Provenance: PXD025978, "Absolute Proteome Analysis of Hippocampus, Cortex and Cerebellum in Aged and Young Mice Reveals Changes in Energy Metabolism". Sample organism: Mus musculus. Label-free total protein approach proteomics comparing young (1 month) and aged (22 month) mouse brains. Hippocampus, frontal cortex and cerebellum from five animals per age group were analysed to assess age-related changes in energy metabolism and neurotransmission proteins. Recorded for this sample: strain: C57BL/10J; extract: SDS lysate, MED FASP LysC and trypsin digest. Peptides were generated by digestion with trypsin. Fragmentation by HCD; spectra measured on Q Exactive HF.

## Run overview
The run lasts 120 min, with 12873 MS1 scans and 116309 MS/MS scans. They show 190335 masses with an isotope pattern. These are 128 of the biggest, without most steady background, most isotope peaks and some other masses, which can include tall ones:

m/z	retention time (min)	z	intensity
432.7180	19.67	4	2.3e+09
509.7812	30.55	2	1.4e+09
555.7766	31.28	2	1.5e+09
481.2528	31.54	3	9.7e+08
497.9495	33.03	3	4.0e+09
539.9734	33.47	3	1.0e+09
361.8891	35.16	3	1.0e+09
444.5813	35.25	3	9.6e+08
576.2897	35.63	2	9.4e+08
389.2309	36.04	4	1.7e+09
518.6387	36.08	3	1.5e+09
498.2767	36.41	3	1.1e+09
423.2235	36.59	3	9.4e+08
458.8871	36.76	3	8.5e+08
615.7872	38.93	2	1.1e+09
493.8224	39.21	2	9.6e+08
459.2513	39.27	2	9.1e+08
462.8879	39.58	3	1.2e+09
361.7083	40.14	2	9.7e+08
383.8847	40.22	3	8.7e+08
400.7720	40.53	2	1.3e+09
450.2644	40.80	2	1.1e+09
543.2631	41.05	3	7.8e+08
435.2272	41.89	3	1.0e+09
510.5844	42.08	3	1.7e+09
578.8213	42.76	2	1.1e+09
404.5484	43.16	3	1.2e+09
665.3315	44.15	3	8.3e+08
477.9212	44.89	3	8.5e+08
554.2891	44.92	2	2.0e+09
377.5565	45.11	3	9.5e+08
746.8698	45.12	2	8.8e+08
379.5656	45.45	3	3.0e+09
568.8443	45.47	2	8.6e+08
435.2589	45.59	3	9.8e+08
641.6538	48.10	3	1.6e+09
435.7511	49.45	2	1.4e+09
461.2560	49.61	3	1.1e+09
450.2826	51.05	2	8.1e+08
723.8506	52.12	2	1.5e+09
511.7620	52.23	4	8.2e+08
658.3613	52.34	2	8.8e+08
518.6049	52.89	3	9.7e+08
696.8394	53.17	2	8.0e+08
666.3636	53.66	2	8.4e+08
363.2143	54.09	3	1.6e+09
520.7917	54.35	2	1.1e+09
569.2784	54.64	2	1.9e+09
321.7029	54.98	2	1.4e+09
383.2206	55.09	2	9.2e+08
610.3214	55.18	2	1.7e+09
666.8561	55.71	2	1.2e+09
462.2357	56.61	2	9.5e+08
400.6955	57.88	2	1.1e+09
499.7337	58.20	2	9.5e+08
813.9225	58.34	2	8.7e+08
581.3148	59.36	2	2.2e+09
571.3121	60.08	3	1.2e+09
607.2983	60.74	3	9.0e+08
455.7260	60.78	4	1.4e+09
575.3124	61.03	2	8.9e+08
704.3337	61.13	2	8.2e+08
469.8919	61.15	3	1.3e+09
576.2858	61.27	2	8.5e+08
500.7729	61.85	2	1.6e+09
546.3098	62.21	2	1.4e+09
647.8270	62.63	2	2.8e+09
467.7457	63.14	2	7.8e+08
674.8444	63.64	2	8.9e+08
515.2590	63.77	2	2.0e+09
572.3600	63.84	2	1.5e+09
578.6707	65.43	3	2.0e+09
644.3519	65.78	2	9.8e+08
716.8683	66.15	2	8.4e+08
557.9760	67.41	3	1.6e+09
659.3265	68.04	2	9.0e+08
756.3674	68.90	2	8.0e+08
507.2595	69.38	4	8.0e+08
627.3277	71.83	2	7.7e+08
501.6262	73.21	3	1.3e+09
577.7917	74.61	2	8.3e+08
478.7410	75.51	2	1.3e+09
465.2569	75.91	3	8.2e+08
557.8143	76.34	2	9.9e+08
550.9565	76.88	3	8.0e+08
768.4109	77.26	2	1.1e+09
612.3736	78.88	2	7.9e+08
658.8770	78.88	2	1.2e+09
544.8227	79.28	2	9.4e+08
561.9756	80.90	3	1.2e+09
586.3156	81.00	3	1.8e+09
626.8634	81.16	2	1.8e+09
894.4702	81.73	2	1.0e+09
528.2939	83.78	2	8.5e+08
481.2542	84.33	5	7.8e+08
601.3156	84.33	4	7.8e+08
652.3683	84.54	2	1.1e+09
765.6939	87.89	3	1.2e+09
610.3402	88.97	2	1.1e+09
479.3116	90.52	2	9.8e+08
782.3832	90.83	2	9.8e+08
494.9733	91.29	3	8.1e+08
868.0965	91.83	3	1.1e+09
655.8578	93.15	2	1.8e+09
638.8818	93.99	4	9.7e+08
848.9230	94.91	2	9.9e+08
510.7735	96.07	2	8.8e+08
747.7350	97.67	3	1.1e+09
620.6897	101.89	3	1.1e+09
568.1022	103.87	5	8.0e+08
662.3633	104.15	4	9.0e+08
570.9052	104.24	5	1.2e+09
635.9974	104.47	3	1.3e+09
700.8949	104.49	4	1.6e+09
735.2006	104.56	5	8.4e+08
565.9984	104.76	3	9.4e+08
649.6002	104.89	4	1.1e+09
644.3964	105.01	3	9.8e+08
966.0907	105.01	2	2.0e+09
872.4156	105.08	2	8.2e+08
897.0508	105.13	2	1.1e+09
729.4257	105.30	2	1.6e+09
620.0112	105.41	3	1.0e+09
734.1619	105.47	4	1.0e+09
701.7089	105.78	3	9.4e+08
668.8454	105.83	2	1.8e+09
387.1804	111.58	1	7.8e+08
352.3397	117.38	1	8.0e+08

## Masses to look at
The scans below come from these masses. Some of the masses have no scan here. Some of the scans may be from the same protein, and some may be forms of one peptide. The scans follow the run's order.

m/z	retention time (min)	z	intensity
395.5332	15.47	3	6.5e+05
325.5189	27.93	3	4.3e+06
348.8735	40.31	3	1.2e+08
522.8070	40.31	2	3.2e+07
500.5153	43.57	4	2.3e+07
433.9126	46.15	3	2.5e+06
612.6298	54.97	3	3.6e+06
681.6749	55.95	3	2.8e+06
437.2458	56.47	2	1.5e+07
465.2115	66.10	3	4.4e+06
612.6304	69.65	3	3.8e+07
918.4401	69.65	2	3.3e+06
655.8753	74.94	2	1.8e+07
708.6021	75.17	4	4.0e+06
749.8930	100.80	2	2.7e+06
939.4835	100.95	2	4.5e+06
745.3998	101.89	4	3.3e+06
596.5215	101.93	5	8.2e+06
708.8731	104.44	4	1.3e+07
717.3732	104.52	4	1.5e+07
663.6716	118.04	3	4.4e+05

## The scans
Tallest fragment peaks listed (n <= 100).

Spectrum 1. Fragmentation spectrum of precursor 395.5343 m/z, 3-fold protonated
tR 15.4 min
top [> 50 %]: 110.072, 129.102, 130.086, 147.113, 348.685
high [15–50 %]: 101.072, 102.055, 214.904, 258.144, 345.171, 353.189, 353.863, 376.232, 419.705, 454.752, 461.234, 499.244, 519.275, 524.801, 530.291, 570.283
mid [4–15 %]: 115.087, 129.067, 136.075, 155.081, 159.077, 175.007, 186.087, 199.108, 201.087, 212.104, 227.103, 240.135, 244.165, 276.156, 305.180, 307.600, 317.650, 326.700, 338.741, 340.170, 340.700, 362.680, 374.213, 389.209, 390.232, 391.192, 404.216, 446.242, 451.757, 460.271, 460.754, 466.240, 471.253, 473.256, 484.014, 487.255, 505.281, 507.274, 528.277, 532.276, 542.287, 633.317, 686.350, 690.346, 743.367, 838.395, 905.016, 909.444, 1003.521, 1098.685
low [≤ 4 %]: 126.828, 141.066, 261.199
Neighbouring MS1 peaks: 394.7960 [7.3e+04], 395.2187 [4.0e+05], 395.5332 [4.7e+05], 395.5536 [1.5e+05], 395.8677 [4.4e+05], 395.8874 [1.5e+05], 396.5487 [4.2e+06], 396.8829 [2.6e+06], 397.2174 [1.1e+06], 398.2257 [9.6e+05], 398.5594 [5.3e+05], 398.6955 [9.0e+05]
Assignment: RMGPGAT[Dehydrated]AGGAEK
Probability correct: 90%
Fragment ions: 102.055 [imm(E)]; 129.102 [y1-18]; 130.086 [y1-17]; 147.113 [y1]; 186.087 [AGG internal]; 212.104 [GPG internal]; 258.144 [y2-18]; 276.156 [y2]; 345.171 [b3]; 362.680 [b8^2]; 391.192 [b9^2]; 404.216 [y4]; 419.705 [b10^2]; 461.234 [y5]; 471.253 [a5]; 499.244 [b5]; 532.276 [y6]; 542.287 [a6]; 570.283 [b6]; 686.350 [y8]; 743.367 [y9]; 838.395 [b10]; 909.444 [b11]

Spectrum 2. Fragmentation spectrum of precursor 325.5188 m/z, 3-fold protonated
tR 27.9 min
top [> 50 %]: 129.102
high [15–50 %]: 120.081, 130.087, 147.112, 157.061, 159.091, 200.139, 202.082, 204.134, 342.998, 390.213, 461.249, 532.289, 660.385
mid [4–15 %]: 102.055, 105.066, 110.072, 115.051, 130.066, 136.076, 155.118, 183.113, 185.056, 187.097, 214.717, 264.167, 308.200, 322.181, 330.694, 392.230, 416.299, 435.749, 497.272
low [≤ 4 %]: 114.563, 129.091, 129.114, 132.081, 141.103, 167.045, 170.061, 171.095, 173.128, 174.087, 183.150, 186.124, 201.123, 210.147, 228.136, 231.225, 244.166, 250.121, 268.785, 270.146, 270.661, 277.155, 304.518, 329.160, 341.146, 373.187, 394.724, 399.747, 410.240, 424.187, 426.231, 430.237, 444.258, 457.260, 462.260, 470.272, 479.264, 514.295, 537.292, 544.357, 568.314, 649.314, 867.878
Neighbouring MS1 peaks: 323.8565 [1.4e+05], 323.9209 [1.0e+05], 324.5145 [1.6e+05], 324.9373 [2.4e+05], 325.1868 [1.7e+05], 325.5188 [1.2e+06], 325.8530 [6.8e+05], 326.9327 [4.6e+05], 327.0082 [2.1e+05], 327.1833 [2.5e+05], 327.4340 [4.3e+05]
Assignment: SNIKAAWGK
Probability correct: 99%
Fragment ions: 129.102 [y1-18]; 130.087 [y1-17]; 147.112 [y1]; 159.091 [imm(W)]; 174.087 [a2]; 185.056 [b2-17]; 186.124 [y2-18]; 187.097 [y3-17^2]; 200.139 [KA internal]; 202.082 [b2]; 204.134 [y2]; 228.136 [NI internal]; 322.181 [y6-17^2]; 329.160 [AAW internal]; 330.694 [y6^2]; 373.187 [y3-17]; 390.213 [y3]; 426.231 [b4-17]; 435.749 [y8-17^2]; 444.258 [y8^2]; 461.249 [y4]; 497.272 [b5-17]; 514.295 [b5]; 532.289 [y5]; 568.314 [b6-17]; 660.385 [y6]

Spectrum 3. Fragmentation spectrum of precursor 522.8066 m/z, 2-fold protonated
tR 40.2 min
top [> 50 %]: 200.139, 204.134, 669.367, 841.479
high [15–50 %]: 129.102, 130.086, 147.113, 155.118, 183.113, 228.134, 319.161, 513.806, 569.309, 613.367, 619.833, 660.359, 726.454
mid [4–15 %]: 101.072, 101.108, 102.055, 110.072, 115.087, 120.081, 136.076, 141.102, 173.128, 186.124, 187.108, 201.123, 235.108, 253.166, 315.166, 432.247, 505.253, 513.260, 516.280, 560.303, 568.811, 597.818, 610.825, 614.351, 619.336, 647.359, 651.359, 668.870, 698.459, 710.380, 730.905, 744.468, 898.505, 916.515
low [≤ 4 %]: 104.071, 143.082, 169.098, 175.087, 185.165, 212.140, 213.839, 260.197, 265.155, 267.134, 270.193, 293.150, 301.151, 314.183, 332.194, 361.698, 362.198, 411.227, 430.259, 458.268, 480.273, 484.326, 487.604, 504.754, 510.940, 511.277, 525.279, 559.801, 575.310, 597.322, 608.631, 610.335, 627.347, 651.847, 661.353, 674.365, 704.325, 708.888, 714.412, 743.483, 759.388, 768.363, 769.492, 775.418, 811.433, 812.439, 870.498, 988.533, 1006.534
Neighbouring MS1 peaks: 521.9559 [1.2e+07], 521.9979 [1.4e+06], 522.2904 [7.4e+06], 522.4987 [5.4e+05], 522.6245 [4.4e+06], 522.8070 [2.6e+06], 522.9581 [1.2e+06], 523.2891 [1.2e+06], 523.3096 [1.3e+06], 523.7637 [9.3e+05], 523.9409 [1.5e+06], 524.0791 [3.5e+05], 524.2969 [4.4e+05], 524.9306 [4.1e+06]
Assignment: IRTIELDGK
Probability correct: 99%
Fragment ions: 101.108 [imm(K)]; 102.055 [imm(E)]; 129.102 [y1-18]; 130.086 [y1-17]; 147.113 [y1]; 186.124 [y2-18]; 187.108 [y2-17]; 204.134 [y2]; 253.166 [b2-17]; 270.193 [b2]; 301.151 [y3-18]; 319.161 [y3]; 432.247 [y4]; 484.326 [b4]; 513.806 [p-18^2]; 613.367 [b5]; 674.365 [y6]; 698.459 [a6]; 726.454 [b6]; 775.418 [y7]; 841.479 [b7]; 898.505 [b8]

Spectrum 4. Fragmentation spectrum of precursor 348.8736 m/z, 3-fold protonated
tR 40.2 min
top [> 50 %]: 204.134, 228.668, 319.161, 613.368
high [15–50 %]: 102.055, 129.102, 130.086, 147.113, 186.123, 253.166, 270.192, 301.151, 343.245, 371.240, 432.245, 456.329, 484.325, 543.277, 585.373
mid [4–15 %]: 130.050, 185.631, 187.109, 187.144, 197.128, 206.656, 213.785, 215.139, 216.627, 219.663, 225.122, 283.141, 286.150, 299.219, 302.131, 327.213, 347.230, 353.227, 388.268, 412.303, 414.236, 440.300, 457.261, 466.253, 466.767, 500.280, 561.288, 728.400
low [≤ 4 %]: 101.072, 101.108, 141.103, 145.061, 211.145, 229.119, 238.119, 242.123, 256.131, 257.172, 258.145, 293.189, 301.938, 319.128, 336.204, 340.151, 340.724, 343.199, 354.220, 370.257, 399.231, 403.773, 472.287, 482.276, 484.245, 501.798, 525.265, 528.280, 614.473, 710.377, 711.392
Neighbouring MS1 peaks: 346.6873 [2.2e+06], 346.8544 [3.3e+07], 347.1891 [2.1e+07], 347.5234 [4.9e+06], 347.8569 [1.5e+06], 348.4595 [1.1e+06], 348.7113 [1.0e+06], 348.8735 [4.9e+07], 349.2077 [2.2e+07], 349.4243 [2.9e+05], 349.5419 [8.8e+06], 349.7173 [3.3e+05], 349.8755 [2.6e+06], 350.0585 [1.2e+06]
Same neutral mass as scan 3, in a different charge state and at about the same time. Recurring here: scan 3's b2, b4, b5, y1, y2, y3 and y4.
Assignment: IRTIELDGK
Probability correct: 99%
Fragment ions: 101.108 [imm(K)]; 102.055 [imm(E)]; 129.102 [y1-18]; 130.086 [y1-17]; 147.113 [y1]; 186.123 [b3^2]; 187.109 [y2-17]; 187.144 [TI-28 internal]; 197.128 [TI-18 internal]; 204.134 [y2]; 215.139 [TI internal]; 216.627 [y4^2]; 229.119 [LD internal]; 253.166 [b2-17]; 270.192 [b2]; 301.151 [y3-18]; 319.161 [y3]; 343.199 [p-17^3]; 343.245 [a3]; 353.227 [b3-18]; 371.240 [b3]; 414.236 [y4-18]; 432.245 [y4]; 456.329 [a4]; 457.261 [y8-18^2]; 484.325 [b4]; 500.280 [RTIE internal]; 543.277 [y5-18]; 561.288 [y5]; 585.373 [a5]; 613.368 [b5]

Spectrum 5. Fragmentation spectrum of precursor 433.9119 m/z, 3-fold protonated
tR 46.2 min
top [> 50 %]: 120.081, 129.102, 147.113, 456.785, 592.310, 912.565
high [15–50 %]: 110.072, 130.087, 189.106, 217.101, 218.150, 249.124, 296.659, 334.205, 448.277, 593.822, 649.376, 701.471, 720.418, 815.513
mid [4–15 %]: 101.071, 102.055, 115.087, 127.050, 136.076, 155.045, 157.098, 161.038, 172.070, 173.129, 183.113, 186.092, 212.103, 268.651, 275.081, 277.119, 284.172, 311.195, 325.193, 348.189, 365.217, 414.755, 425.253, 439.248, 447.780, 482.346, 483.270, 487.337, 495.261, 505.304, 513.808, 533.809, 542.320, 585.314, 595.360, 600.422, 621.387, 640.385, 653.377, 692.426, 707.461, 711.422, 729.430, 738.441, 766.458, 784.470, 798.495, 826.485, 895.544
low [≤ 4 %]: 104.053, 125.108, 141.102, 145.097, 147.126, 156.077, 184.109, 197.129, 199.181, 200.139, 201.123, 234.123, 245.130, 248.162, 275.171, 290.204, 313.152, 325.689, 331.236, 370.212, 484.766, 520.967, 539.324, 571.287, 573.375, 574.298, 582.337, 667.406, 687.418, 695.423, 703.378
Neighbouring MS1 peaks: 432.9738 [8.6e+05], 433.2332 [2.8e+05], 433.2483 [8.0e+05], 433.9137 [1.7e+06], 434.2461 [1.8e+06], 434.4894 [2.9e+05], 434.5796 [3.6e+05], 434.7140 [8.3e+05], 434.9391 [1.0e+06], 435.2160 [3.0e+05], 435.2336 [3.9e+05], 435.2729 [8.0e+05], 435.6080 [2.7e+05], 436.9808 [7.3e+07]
Assignment: LCGNPNTLRLAK
Probability correct: 99%
Fragment ions: 129.102 [y1-18]; 130.087 [y1-17]; 147.113 [y1]; 189.106 [a2]; 200.139 [y2-18]; 201.123 [y2-17]; 217.101 [b2]; 218.150 [y2]; 275.081 [CGN internal]; 313.152 [PNT internal]; 331.236 [y3]; 447.780 [y8-18^2]; 448.277 [y8-17^2]; 456.785 [y8^2]; 487.337 [y4]; 513.808 [y9^2]; 533.809 [y10-17^2]; 542.320 [y10^2]; 582.337 [PNTLR internal]; 585.314 [y11-17^2]; 593.822 [y11^2]; 600.422 [y5]; 695.423 [PNTLRL internal]; 701.471 [y6]; 798.495 [y7-17]; 815.513 [y7]; 895.544 [y8-17]; 912.565 [y8]

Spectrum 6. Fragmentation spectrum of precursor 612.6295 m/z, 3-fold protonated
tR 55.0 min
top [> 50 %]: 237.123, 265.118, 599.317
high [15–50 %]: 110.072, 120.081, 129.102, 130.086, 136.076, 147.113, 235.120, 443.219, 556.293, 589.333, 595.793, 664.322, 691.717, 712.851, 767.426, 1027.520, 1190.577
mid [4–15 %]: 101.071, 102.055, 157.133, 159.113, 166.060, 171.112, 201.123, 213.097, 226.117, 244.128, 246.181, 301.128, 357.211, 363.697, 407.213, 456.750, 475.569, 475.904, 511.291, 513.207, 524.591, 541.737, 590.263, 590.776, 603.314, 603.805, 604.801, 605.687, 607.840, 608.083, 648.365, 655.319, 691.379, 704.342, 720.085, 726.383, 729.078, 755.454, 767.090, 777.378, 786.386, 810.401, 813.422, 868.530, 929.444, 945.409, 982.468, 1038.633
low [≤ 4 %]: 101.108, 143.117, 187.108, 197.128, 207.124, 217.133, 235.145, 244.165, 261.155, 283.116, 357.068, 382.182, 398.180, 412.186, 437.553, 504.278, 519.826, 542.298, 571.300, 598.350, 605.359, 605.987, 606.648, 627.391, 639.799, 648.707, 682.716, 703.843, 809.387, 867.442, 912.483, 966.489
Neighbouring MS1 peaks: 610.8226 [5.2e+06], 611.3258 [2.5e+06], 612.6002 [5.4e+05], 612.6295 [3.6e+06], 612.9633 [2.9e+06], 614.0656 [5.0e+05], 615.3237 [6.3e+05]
Assignment: unassigned

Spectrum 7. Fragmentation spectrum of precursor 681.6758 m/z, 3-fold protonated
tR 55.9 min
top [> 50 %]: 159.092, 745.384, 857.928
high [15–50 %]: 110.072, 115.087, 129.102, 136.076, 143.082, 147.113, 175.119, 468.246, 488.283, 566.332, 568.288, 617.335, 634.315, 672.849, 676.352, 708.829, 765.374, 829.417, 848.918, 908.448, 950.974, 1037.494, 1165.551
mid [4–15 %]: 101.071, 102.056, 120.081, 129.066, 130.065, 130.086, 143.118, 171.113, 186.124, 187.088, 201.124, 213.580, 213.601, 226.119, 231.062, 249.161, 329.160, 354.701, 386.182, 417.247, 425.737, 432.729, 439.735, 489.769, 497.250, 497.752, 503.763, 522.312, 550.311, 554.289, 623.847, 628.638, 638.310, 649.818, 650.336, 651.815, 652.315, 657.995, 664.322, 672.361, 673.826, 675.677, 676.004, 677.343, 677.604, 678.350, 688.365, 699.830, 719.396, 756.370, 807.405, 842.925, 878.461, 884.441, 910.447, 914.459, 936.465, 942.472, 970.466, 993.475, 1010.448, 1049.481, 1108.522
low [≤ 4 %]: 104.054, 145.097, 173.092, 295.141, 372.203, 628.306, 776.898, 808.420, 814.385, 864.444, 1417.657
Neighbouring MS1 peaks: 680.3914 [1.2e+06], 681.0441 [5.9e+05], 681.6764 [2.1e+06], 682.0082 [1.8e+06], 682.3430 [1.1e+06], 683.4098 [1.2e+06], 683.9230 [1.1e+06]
Assignment: AAWGKIGGHGAEYGAEALER
Probability correct: 99%
Fragment ions: 101.071 [GA-28 internal]; 102.056 [imm(E)]; 110.072 [imm(H)]; 115.087 [a2]; 129.066 [GA internal]; 136.076 [imm(Y)]; 143.082 [b2]; 143.118 [IG-28 internal]; 159.092 [imm(W)]; 171.113 [IG internal]; 175.119 [y1]; 186.124 [GK internal]; 329.160 [b3]; 372.203 [WGK internal]; 386.182 [b4]; 417.247 [y3]; 439.735 [b9^2]; 468.246 [b10^2]; 488.283 [y4]; 497.250 [b5-17]; 503.763 [b11^2]; 568.288 [b12^2]; 634.315 [y18^3]; 649.818 [b13^2]; 651.815 [y12^2]; 652.315 [y12^2 13C]; 657.995 [y19^3]; 675.677 [p-18^3]; 676.004 [p-17^3]; 688.365 [y6]; 699.830 [y14-18^2]; 708.829 [y14^2]; 745.384 [y7]; 756.370 [y15-18^2]; 765.374 [y15^2]; 829.417 [y16^2]; 848.918 [y17-18^2]; 857.928 [y17^2]; 878.461 [b9]; 908.448 [y8]; 950.974 [y18^2]; 1037.494 [y9]; 1108.522 [y10]; 1165.551 [y11]

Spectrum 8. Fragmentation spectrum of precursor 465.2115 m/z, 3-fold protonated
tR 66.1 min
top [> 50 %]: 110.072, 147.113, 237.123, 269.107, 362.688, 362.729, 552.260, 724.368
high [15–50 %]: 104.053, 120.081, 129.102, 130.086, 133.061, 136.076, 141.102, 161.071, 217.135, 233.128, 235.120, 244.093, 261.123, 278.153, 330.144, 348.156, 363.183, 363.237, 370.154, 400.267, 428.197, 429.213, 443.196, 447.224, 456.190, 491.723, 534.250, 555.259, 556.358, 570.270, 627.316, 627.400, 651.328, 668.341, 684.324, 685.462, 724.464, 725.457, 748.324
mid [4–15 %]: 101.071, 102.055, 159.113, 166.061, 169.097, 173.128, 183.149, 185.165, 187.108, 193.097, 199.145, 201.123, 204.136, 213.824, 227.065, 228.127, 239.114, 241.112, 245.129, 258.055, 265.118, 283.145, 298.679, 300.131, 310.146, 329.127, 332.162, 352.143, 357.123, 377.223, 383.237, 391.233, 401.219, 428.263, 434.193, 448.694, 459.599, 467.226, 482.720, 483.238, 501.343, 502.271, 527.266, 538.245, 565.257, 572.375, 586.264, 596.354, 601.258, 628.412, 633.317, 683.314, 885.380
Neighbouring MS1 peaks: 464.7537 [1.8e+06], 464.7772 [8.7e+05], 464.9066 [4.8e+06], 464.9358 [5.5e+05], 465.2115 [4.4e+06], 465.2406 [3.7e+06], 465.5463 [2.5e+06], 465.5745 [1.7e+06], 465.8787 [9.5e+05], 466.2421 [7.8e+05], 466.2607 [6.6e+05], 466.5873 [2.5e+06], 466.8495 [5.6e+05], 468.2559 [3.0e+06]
Assignment: TYFPHFDVSHGS
Probability correct: 80%
Not ruled out: none of these (confidence 20%)
Fragment ions: 110.072 [imm(H)]; 120.081 [imm(F)]; 136.076 [imm(Y)]; 237.123 [a2]; 265.118 [b2]; 300.131 [y3]; 434.193 [y8-18^2]; 443.196 [y8^2]; 482.720 [y9-18^2]; 491.723 [y9^2]; 565.257 [y10^2]; 601.258 [y6]; 683.314 [PHFDVS internal]; 748.324 [y7]; 885.380 [y8]

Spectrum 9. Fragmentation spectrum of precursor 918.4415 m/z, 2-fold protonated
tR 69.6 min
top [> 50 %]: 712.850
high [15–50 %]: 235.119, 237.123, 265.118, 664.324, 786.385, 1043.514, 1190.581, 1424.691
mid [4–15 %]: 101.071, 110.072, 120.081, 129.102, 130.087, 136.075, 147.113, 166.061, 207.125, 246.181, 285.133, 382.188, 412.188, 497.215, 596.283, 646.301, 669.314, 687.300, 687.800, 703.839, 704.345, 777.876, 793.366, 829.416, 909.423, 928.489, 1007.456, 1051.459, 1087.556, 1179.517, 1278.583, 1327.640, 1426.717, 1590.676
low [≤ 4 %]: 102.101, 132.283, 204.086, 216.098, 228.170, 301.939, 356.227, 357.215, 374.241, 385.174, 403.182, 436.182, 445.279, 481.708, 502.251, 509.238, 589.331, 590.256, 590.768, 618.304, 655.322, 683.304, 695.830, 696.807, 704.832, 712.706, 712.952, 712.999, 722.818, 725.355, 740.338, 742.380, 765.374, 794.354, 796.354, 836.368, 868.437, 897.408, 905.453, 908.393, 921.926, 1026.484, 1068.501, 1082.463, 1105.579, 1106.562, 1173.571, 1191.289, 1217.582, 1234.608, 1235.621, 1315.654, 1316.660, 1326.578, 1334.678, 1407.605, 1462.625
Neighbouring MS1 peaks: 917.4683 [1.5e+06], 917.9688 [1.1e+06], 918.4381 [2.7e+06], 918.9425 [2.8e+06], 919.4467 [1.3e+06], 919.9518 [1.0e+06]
Assignment: TYFPHFDVSH[Oxidation]GSAQVK
Probability correct: 90%
Fragment ions: 101.071 [imm(Q)]; 110.072 [imm(H)]; 120.081 [imm(F)]; 129.102 [y1-18]; 130.087 [y1-17]; 136.075 [imm(Y)]; 147.113 [y1]; 207.125 [PH-28 internal]; 216.098 [GSA internal]; 228.170 [y2-18]; 235.119 [PH internal]; 237.123 [a2]; 246.181 [y2]; 265.118 [b2]; 285.133 [HF internal]; 356.227 [y3-18]; 357.215 [y3-17]; 374.241 [y3]; 382.188 [FPH internal]; 412.188 [b3]; 445.279 [y4]; 497.215 [PHFD internal]; 509.238 [b4]; 589.331 [y6]; 596.283 [PHFDV internal]; 618.304 [a5]; 646.301 [b5]; 655.322 [y12-18^2]; 664.324 [y12^2]; 687.300 [b12-18^2]; 687.800 [b12-18^2 13C]; 703.839 [y13-18^2]; 704.345 [y13-18^2 13C]; 712.850 [y13^2]; 722.818 [b13-18^2]; 725.355 [y7-17]; 742.380 [y7]; 765.374 [a6]; 777.876 [y14-17^2]; 786.385 [y14^2]; 793.366 [b6]; 829.416 [y8]; 908.393 [b7]; 928.489 [y9]; 1007.456 [b8]; 1026.484 [y10-17]; 1043.514 [y10]; 1190.581 [y11]; 1327.640 [y12]; 1424.691 [y13]

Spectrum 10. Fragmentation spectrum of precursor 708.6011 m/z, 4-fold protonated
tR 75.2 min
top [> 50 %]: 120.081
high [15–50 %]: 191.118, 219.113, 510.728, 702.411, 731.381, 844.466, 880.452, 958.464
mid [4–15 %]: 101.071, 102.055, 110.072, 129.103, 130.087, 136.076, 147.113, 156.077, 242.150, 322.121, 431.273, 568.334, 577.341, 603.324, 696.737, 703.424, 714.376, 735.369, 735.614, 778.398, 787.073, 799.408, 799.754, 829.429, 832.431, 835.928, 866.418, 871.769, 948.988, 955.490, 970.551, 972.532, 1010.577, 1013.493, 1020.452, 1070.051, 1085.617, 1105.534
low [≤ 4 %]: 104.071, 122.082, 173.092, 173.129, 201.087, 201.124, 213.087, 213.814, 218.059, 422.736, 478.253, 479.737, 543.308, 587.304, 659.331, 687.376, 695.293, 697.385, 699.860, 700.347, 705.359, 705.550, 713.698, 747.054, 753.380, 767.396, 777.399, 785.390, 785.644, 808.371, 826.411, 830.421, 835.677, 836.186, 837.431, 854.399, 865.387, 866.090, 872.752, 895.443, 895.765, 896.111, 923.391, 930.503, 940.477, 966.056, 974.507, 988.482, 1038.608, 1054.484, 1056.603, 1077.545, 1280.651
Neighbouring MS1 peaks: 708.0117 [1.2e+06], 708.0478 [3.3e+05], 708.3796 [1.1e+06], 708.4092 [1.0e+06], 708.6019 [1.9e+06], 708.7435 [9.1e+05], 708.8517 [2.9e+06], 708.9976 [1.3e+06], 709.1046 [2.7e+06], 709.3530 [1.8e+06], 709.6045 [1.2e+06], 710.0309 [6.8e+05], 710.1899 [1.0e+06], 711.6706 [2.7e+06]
Assignment: FACNGTVIEHPEYGEVIQLQGDQRK
Probability correct: 99%
Fragment ions: 101.071 [imm(Q)]; 102.055 [imm(E)]; 110.072 [imm(H)]; 120.081 [imm(F)]; 129.103 [y1-18]; 130.087 [y1-17]; 136.076 [imm(Y)]; 147.113 [y1]; 173.129 [TV-28 internal]; 191.118 [a2]; 201.124 [TV internal]; 218.059 [CN internal]; 219.113 [b2]; 242.150 [IQ internal]; 322.121 [b3]; 422.736 [y7^2]; 431.273 [y3]; 478.253 [y8-17^2]; 543.308 [y9^2]; 587.304 [y15^3]; 603.324 [y5]; 713.698 [y18^3]; 731.381 [y6]; 767.396 [y13^2]; 799.408 [y21^3]; 837.431 [y22^3]; 844.466 [y7]; 865.387 [b16-17^2]; 871.769 [y23^3]; 880.452 [y15^2]; 895.443 [y24^3]; 895.765 [b24^3]; 940.477 [y16-17^2]; 948.988 [y16^2]; 955.490 [y8-17]; 972.532 [y8]; 1013.493 [y17^2]; 1054.484 [b10-18]; 1070.051 [y18^2]; 1085.617 [y9]

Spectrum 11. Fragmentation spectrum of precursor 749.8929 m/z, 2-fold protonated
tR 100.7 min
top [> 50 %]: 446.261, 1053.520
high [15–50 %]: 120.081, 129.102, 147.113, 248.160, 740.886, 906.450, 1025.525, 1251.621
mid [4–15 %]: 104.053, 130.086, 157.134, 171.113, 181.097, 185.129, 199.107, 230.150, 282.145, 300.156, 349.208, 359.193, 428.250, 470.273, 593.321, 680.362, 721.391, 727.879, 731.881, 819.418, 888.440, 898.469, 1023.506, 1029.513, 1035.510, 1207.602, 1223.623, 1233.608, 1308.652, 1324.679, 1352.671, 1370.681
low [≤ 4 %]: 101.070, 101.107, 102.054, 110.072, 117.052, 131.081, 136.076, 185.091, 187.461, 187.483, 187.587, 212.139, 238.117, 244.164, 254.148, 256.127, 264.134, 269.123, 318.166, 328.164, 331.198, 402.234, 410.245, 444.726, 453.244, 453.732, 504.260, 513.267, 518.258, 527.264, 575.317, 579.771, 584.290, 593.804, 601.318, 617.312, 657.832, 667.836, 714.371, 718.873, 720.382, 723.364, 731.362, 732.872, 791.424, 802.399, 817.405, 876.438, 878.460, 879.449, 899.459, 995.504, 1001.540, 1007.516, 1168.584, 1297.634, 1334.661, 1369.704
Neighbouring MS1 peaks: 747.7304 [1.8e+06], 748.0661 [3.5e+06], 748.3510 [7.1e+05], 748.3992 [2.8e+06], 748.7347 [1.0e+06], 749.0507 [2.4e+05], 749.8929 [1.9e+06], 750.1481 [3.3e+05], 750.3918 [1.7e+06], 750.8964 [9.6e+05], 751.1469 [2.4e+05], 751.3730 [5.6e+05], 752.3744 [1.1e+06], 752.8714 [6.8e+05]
Assignment: ALERMFASFPTTK
Probability correct: 99%
Fragment ions: 101.107 [imm(K)]; 102.054 [imm(E)]; 104.053 [imm(M)]; 120.081 [imm(F)]; 129.102 [y1-18]; 130.086 [y1-17]; 147.113 [y1]; 157.134 [a2]; 171.113 [PT-28 internal]; 181.097 [PT-18 internal]; 185.129 [b2]; 199.107 [PT internal]; 230.150 [y2-18]; 248.160 [y2]; 282.145 [PTT-18 internal]; 300.156 [PTT internal]; 331.198 [y3-18]; 349.208 [y3]; 428.250 [y4-18]; 444.726 [b8-18^2]; 446.261 [y4]; 453.244 [b4-17]; 453.732 [b8^2]; 470.273 [b4]; 518.258 [b9-18^2]; 527.264 [b9^2]; 575.317 [y5-18]; 584.290 [b5-17]; 601.318 [b5]; 617.312 [b11-18^2]; 657.832 [y11^2]; 667.836 [b12-18^2]; 680.362 [y6]; 714.371 [y12^2]; 740.886 [p-18^2]; 791.424 [a7]; 802.399 [b7-17]; 819.418 [b7]; 878.460 [a8]; 888.440 [b8-18]; 898.469 [y8]; 906.450 [b8]; 1025.525 [a9]; 1029.513 [y9]; 1035.510 [b9-18]; 1053.520 [b9]; 1168.584 [y10-17]; 1223.623 [a11]; 1233.608 [b11-18]; 1251.621 [b11]; 1297.634 [y11-17]; 1324.679 [a12]; 1334.661 [b12-18]; 1352.671 [b12]

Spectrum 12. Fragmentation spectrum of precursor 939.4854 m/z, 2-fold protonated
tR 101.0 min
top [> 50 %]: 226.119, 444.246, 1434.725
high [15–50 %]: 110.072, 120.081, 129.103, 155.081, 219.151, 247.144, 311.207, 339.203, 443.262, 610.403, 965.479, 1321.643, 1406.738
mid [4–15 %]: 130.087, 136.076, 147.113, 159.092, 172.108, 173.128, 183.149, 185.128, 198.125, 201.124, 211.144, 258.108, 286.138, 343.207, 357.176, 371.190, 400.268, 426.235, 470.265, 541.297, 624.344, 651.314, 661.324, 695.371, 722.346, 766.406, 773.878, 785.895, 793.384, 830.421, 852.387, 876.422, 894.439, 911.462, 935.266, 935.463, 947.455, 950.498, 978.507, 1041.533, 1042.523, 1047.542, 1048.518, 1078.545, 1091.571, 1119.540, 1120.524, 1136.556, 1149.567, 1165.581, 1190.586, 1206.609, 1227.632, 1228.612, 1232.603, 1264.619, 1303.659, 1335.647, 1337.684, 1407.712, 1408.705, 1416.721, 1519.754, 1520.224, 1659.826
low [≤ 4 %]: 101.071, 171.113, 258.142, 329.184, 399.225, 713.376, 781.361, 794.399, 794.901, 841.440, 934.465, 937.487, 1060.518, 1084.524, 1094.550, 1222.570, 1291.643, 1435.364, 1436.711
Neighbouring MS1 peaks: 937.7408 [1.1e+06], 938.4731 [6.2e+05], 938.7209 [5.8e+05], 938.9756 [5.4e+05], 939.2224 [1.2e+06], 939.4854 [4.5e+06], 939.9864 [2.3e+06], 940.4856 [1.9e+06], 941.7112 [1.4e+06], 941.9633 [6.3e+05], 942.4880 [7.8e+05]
Assignment: IADALASAAGHLDDLPGALS
Probability correct: 99%
Fragment ions: 110.072 [imm(H)]; 185.128 [b2]; 201.124 [y2-18]; 226.119 [PGA internal]; 258.108 [ADA internal]; 329.184 [y4-18]; 339.203 [LPGA internal]; 371.190 [b4]; 426.235 [y5-18]; 444.246 [y5]; 624.344 [b7-18]; 661.324 [b14^2]; 695.371 [b8-18]; 713.376 [b8]; 785.895 [b17-18^2]; 794.901 [b17^2]; 830.421 [b18^2]; 841.440 [b10]; 978.507 [b11]; 1091.571 [b12]; 1094.550 [y11]; 1165.581 [y12]; 1206.609 [b13]; 1321.643 [b14]; 1416.721 [b15-18]; 1434.725 [b15]; 1659.826 [b18]

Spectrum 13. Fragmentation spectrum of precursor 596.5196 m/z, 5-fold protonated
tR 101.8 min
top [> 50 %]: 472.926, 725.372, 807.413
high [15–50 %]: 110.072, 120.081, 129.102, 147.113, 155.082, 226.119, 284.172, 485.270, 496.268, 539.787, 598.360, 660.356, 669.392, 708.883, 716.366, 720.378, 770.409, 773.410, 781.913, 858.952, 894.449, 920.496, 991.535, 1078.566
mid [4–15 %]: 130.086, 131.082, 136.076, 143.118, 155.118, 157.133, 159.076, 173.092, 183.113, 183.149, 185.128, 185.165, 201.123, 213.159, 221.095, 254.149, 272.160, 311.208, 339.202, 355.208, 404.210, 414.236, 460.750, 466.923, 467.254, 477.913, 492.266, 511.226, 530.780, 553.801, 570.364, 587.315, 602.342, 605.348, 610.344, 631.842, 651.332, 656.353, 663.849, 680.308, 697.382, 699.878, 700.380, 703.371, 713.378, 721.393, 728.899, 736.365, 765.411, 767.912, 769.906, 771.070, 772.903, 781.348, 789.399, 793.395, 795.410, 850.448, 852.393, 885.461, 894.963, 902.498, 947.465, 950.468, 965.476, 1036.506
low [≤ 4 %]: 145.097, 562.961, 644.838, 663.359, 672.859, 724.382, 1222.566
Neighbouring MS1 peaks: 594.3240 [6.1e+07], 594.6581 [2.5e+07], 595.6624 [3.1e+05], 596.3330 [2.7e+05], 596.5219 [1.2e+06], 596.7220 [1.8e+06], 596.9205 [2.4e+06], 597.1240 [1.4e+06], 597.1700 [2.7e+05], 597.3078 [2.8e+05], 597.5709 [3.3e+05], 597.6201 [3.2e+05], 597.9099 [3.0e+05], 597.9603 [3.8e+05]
Assignment: KIADALASAAGHLDDLPGALSALSDLHAHK
Probability correct: 99%
Fragment ions: 110.072 [imm(H)]; 129.102 [y1-18]; 130.086 [y1-17]; 131.082 [AS-28 internal]; 147.113 [y1]; 155.082 [PG internal]; 157.133 [IA-28 internal]; 159.076 [AS internal]; 183.113 [LS-18 internal]; 185.128 [IA internal]; 201.123 [LS internal]; 226.119 [PGA internal]; 254.149 [LAS-18 internal]; 272.160 [LAS internal]; 284.172 [y2]; 339.202 [LPGA internal]; 355.208 [y3]; 404.210 [y7^2]; 460.750 [y8^2]; 472.926 [y14^3]; 485.270 [b11^2]; 492.266 [y4]; 496.268 [y9^2]; 530.780 [y10-18^2]; 539.787 [y10^2]; 553.801 [b12^2]; 605.348 [y5]; 610.344 [b13^2]; 631.842 [y12^2]; 660.356 [y13^2]; 663.359 [b21^3]; 699.878 [y14-18^2]; 700.380 [y14-18^2 13C]; 708.883 [y14^2]; 713.378 [y21^3]; 716.366 [b15-18^2]; 720.378 [y6]; 725.372 [b15^2]; 772.903 [b16-18^2]; 773.410 [b16-18^2 13C]; 781.913 [b16^2]; 789.399 [y7-18]; 807.413 [y7]; 850.448 [b18-17^2]; 858.952 [b18^2]; 885.461 [b19-18^2]; 920.496 [y8]; 991.535 [y9]; 1078.566 [y10]

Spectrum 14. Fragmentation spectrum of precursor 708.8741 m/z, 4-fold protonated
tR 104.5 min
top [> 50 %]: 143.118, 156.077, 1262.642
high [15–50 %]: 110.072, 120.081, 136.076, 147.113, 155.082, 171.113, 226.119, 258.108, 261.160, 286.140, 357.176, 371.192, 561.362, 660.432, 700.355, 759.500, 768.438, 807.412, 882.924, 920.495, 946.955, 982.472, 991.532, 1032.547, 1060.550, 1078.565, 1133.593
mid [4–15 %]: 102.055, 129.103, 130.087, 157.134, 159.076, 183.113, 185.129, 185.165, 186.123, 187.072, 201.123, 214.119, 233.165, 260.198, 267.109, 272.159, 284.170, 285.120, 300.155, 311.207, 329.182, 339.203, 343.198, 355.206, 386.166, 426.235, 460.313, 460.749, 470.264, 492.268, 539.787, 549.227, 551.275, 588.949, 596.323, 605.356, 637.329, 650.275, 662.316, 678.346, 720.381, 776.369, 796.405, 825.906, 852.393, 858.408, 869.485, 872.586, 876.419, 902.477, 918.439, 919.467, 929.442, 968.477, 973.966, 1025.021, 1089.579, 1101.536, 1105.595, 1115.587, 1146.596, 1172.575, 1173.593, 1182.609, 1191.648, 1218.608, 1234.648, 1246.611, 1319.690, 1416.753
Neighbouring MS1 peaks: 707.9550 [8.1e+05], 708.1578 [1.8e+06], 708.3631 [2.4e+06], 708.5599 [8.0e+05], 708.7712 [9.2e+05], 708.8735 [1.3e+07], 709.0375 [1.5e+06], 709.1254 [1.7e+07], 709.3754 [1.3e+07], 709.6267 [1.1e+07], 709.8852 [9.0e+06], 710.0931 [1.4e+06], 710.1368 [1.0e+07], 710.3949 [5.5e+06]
Assignment: IADALASAAGHLDD[Dehydrated]LPGALSALSDLHAHK
Probability correct: 40%
Not ruled out: IADALASAAGHLD[Dehydrated]DLPGALSALSDLHAHK (confidence 40%); none of these (confidence 20%)
Positional isomers that this scan does not fully resolve.
Fragment ions under the best match: 110.072 [imm(H)]; 129.103 [y1-18]; 130.087 [y1-17]; 147.113 [y1]; 157.134 [a2]; 185.129 [b2]; 226.119 [PGA internal]; 258.108 [ADA internal]; 272.159 [a3]; 284.170 [y2]; 300.155 [b3]; 329.182 [GALS internal]; 339.203 [LPGA internal]; 343.198 [a4]; 355.206 [y3]; 371.192 [b4]; 426.235 [PGALS internal]; 460.749 [y8^2]; 492.268 [y4]; 539.787 [y10^2]; 596.323 [y11^2]; 605.356 [y5]; 720.381 [y6]; 807.412 [y7]; 902.477 [y8-18]; 919.467 [y18-17^2]; 920.495 [y8]; 991.532 [y9]; 1025.021 [y20^2]; 1060.550 [y21^2]; 1078.565 [y10]; 1191.648 [y11]; 1416.753 [y14]

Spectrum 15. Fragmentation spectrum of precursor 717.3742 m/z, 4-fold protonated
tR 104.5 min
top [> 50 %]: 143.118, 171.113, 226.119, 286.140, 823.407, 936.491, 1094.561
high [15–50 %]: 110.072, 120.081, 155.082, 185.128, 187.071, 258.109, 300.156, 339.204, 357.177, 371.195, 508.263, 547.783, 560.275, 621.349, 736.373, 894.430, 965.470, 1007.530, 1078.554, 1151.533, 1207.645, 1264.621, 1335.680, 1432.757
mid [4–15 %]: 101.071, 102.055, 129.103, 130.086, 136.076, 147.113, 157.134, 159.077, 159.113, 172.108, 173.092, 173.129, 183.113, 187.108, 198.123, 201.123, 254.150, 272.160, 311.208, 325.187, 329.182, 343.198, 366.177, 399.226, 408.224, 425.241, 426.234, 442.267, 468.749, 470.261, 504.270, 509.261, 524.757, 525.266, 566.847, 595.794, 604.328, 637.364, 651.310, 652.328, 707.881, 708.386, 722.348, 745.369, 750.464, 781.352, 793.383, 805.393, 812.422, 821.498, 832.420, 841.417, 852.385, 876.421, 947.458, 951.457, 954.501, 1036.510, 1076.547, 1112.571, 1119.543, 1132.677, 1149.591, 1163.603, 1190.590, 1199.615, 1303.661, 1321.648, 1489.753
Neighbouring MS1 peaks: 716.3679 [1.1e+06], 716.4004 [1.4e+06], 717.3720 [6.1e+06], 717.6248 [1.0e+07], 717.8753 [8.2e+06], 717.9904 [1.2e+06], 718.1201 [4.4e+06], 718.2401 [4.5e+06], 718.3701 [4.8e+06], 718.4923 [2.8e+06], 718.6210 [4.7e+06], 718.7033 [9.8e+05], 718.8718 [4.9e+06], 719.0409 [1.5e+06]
Assignment: IADALASAAGHLDDLPGALSALSDLH[Oxidation]AHK
Probability correct: 35%
Not ruled out: IADALASAAGHLDDLPGALSALSDLHAH[Oxidation]K (confidence 35%); none of these (confidence 30%)
Positional isomers that this scan does not fully resolve.
Fragment ions under the best match: 110.072 [imm(H)]; 129.103 [y1-18]; 130.086 [y1-17]; 147.113 [y1]; 157.134 [a2]; 185.128 [b2]; 226.119 [PGA internal]; 258.109 [ADA internal]; 272.160 [a3]; 300.156 [b3]; 329.182 [GALS internal]; 339.204 [LPGA internal]; 343.198 [a4]; 366.177 [HLD internal]; 371.195 [b4]; 426.234 [PGALS internal]; 468.749 [y8^2]; 504.270 [y9^2]; 508.263 [y4]; 547.783 [y10^2]; 604.328 [y11^2]; 621.349 [y5]; 707.881 [y14-18^2]; 708.386 [y14-18^2 13C]; 736.373 [y6]; 805.393 [y7-18]; 823.407 [y7]; 936.491 [y8]; 1007.530 [y9]; 1076.547 [y10-18]; 1094.561 [y10]; 1207.645 [y11]; 1321.648 [b14]; 1432.757 [y14]

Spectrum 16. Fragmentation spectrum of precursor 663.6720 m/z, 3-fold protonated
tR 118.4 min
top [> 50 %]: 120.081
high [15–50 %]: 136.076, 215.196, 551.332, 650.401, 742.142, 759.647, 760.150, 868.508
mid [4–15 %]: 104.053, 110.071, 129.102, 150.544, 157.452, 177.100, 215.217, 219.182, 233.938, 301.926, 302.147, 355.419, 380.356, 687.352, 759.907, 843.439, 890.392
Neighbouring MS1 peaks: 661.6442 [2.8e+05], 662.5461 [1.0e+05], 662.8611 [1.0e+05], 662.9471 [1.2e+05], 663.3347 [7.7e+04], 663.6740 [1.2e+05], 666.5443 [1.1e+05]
Assignment: no reliable match

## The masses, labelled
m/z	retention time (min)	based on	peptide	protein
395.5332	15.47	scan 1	RMGPGAT[Dehydrated]AGGAEK	Rab1a
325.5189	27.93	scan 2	SNIKAAWGK	Hba (or a close relative)
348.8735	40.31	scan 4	IRTIELDGK	Rab1a (or a close relative)
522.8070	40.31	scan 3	IRTIELDGK	Rab1a (or a close relative)
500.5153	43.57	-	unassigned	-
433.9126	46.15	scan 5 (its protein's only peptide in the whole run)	LCGNPNTLRLAK	Tbcc (rests on one peptide)
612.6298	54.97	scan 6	unassigned	-
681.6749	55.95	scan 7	AAWGKIGGHGAEYGAEALER	Hba (or a close relative)
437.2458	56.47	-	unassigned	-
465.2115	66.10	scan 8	TYFPHFDVSHGS (uncertain)	Hba (or a close relative), if the peptide is right
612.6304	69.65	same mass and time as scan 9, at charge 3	TYFPHFDVSH[Oxidation]GSAQVK	Hba (or a close relative)
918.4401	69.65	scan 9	TYFPHFDVSH[Oxidation]GSAQVK	Hba (or a close relative)
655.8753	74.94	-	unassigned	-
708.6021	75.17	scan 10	FACNGTVIEHPEYGEVIQLQGDQRK	Eif1 (or a close relative)
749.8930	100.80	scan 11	ALERMFASFPTTK	Hba (or a close relative)
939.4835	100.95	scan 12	IADALASAAGHLDDLPGALS	a variant or close relative of Hba
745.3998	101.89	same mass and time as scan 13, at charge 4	KIADALASAAGHLDDLPGALSALSDLHAHK	a variant or close relative of Hba
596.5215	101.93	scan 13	KIADALASAAGHLDDLPGALSALSDLHAHK	a variant or close relative of Hba
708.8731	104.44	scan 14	IADALASAAGHLDD[Dehydrated]LPGALSALSDLHAHK (only a guess)	a variant or close relative of Hba, if the peptide is right
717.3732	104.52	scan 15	IADALASAAGHLDDLPGALSALSDLH[Oxidation]AHK (only a guess)	a variant or close relative of Hba, if the peptide is right
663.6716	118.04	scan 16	unassigned	-

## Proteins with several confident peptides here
- Scans 1, 3 and 4: 2 peptides of Ras-related protein Rab-1A (Rab1a, P62821). These scans cover residues 50-58 and 175-187 of its 205 residues. 1 of the peptides could also come from a close relative.
- Scans 2, 7, 9, 11, 12 and 13: 6 peptides of Hemoglobin subunit alpha (Hba, P01942) or of its close relatives. Scans 8, 14 and 15 may belong here too.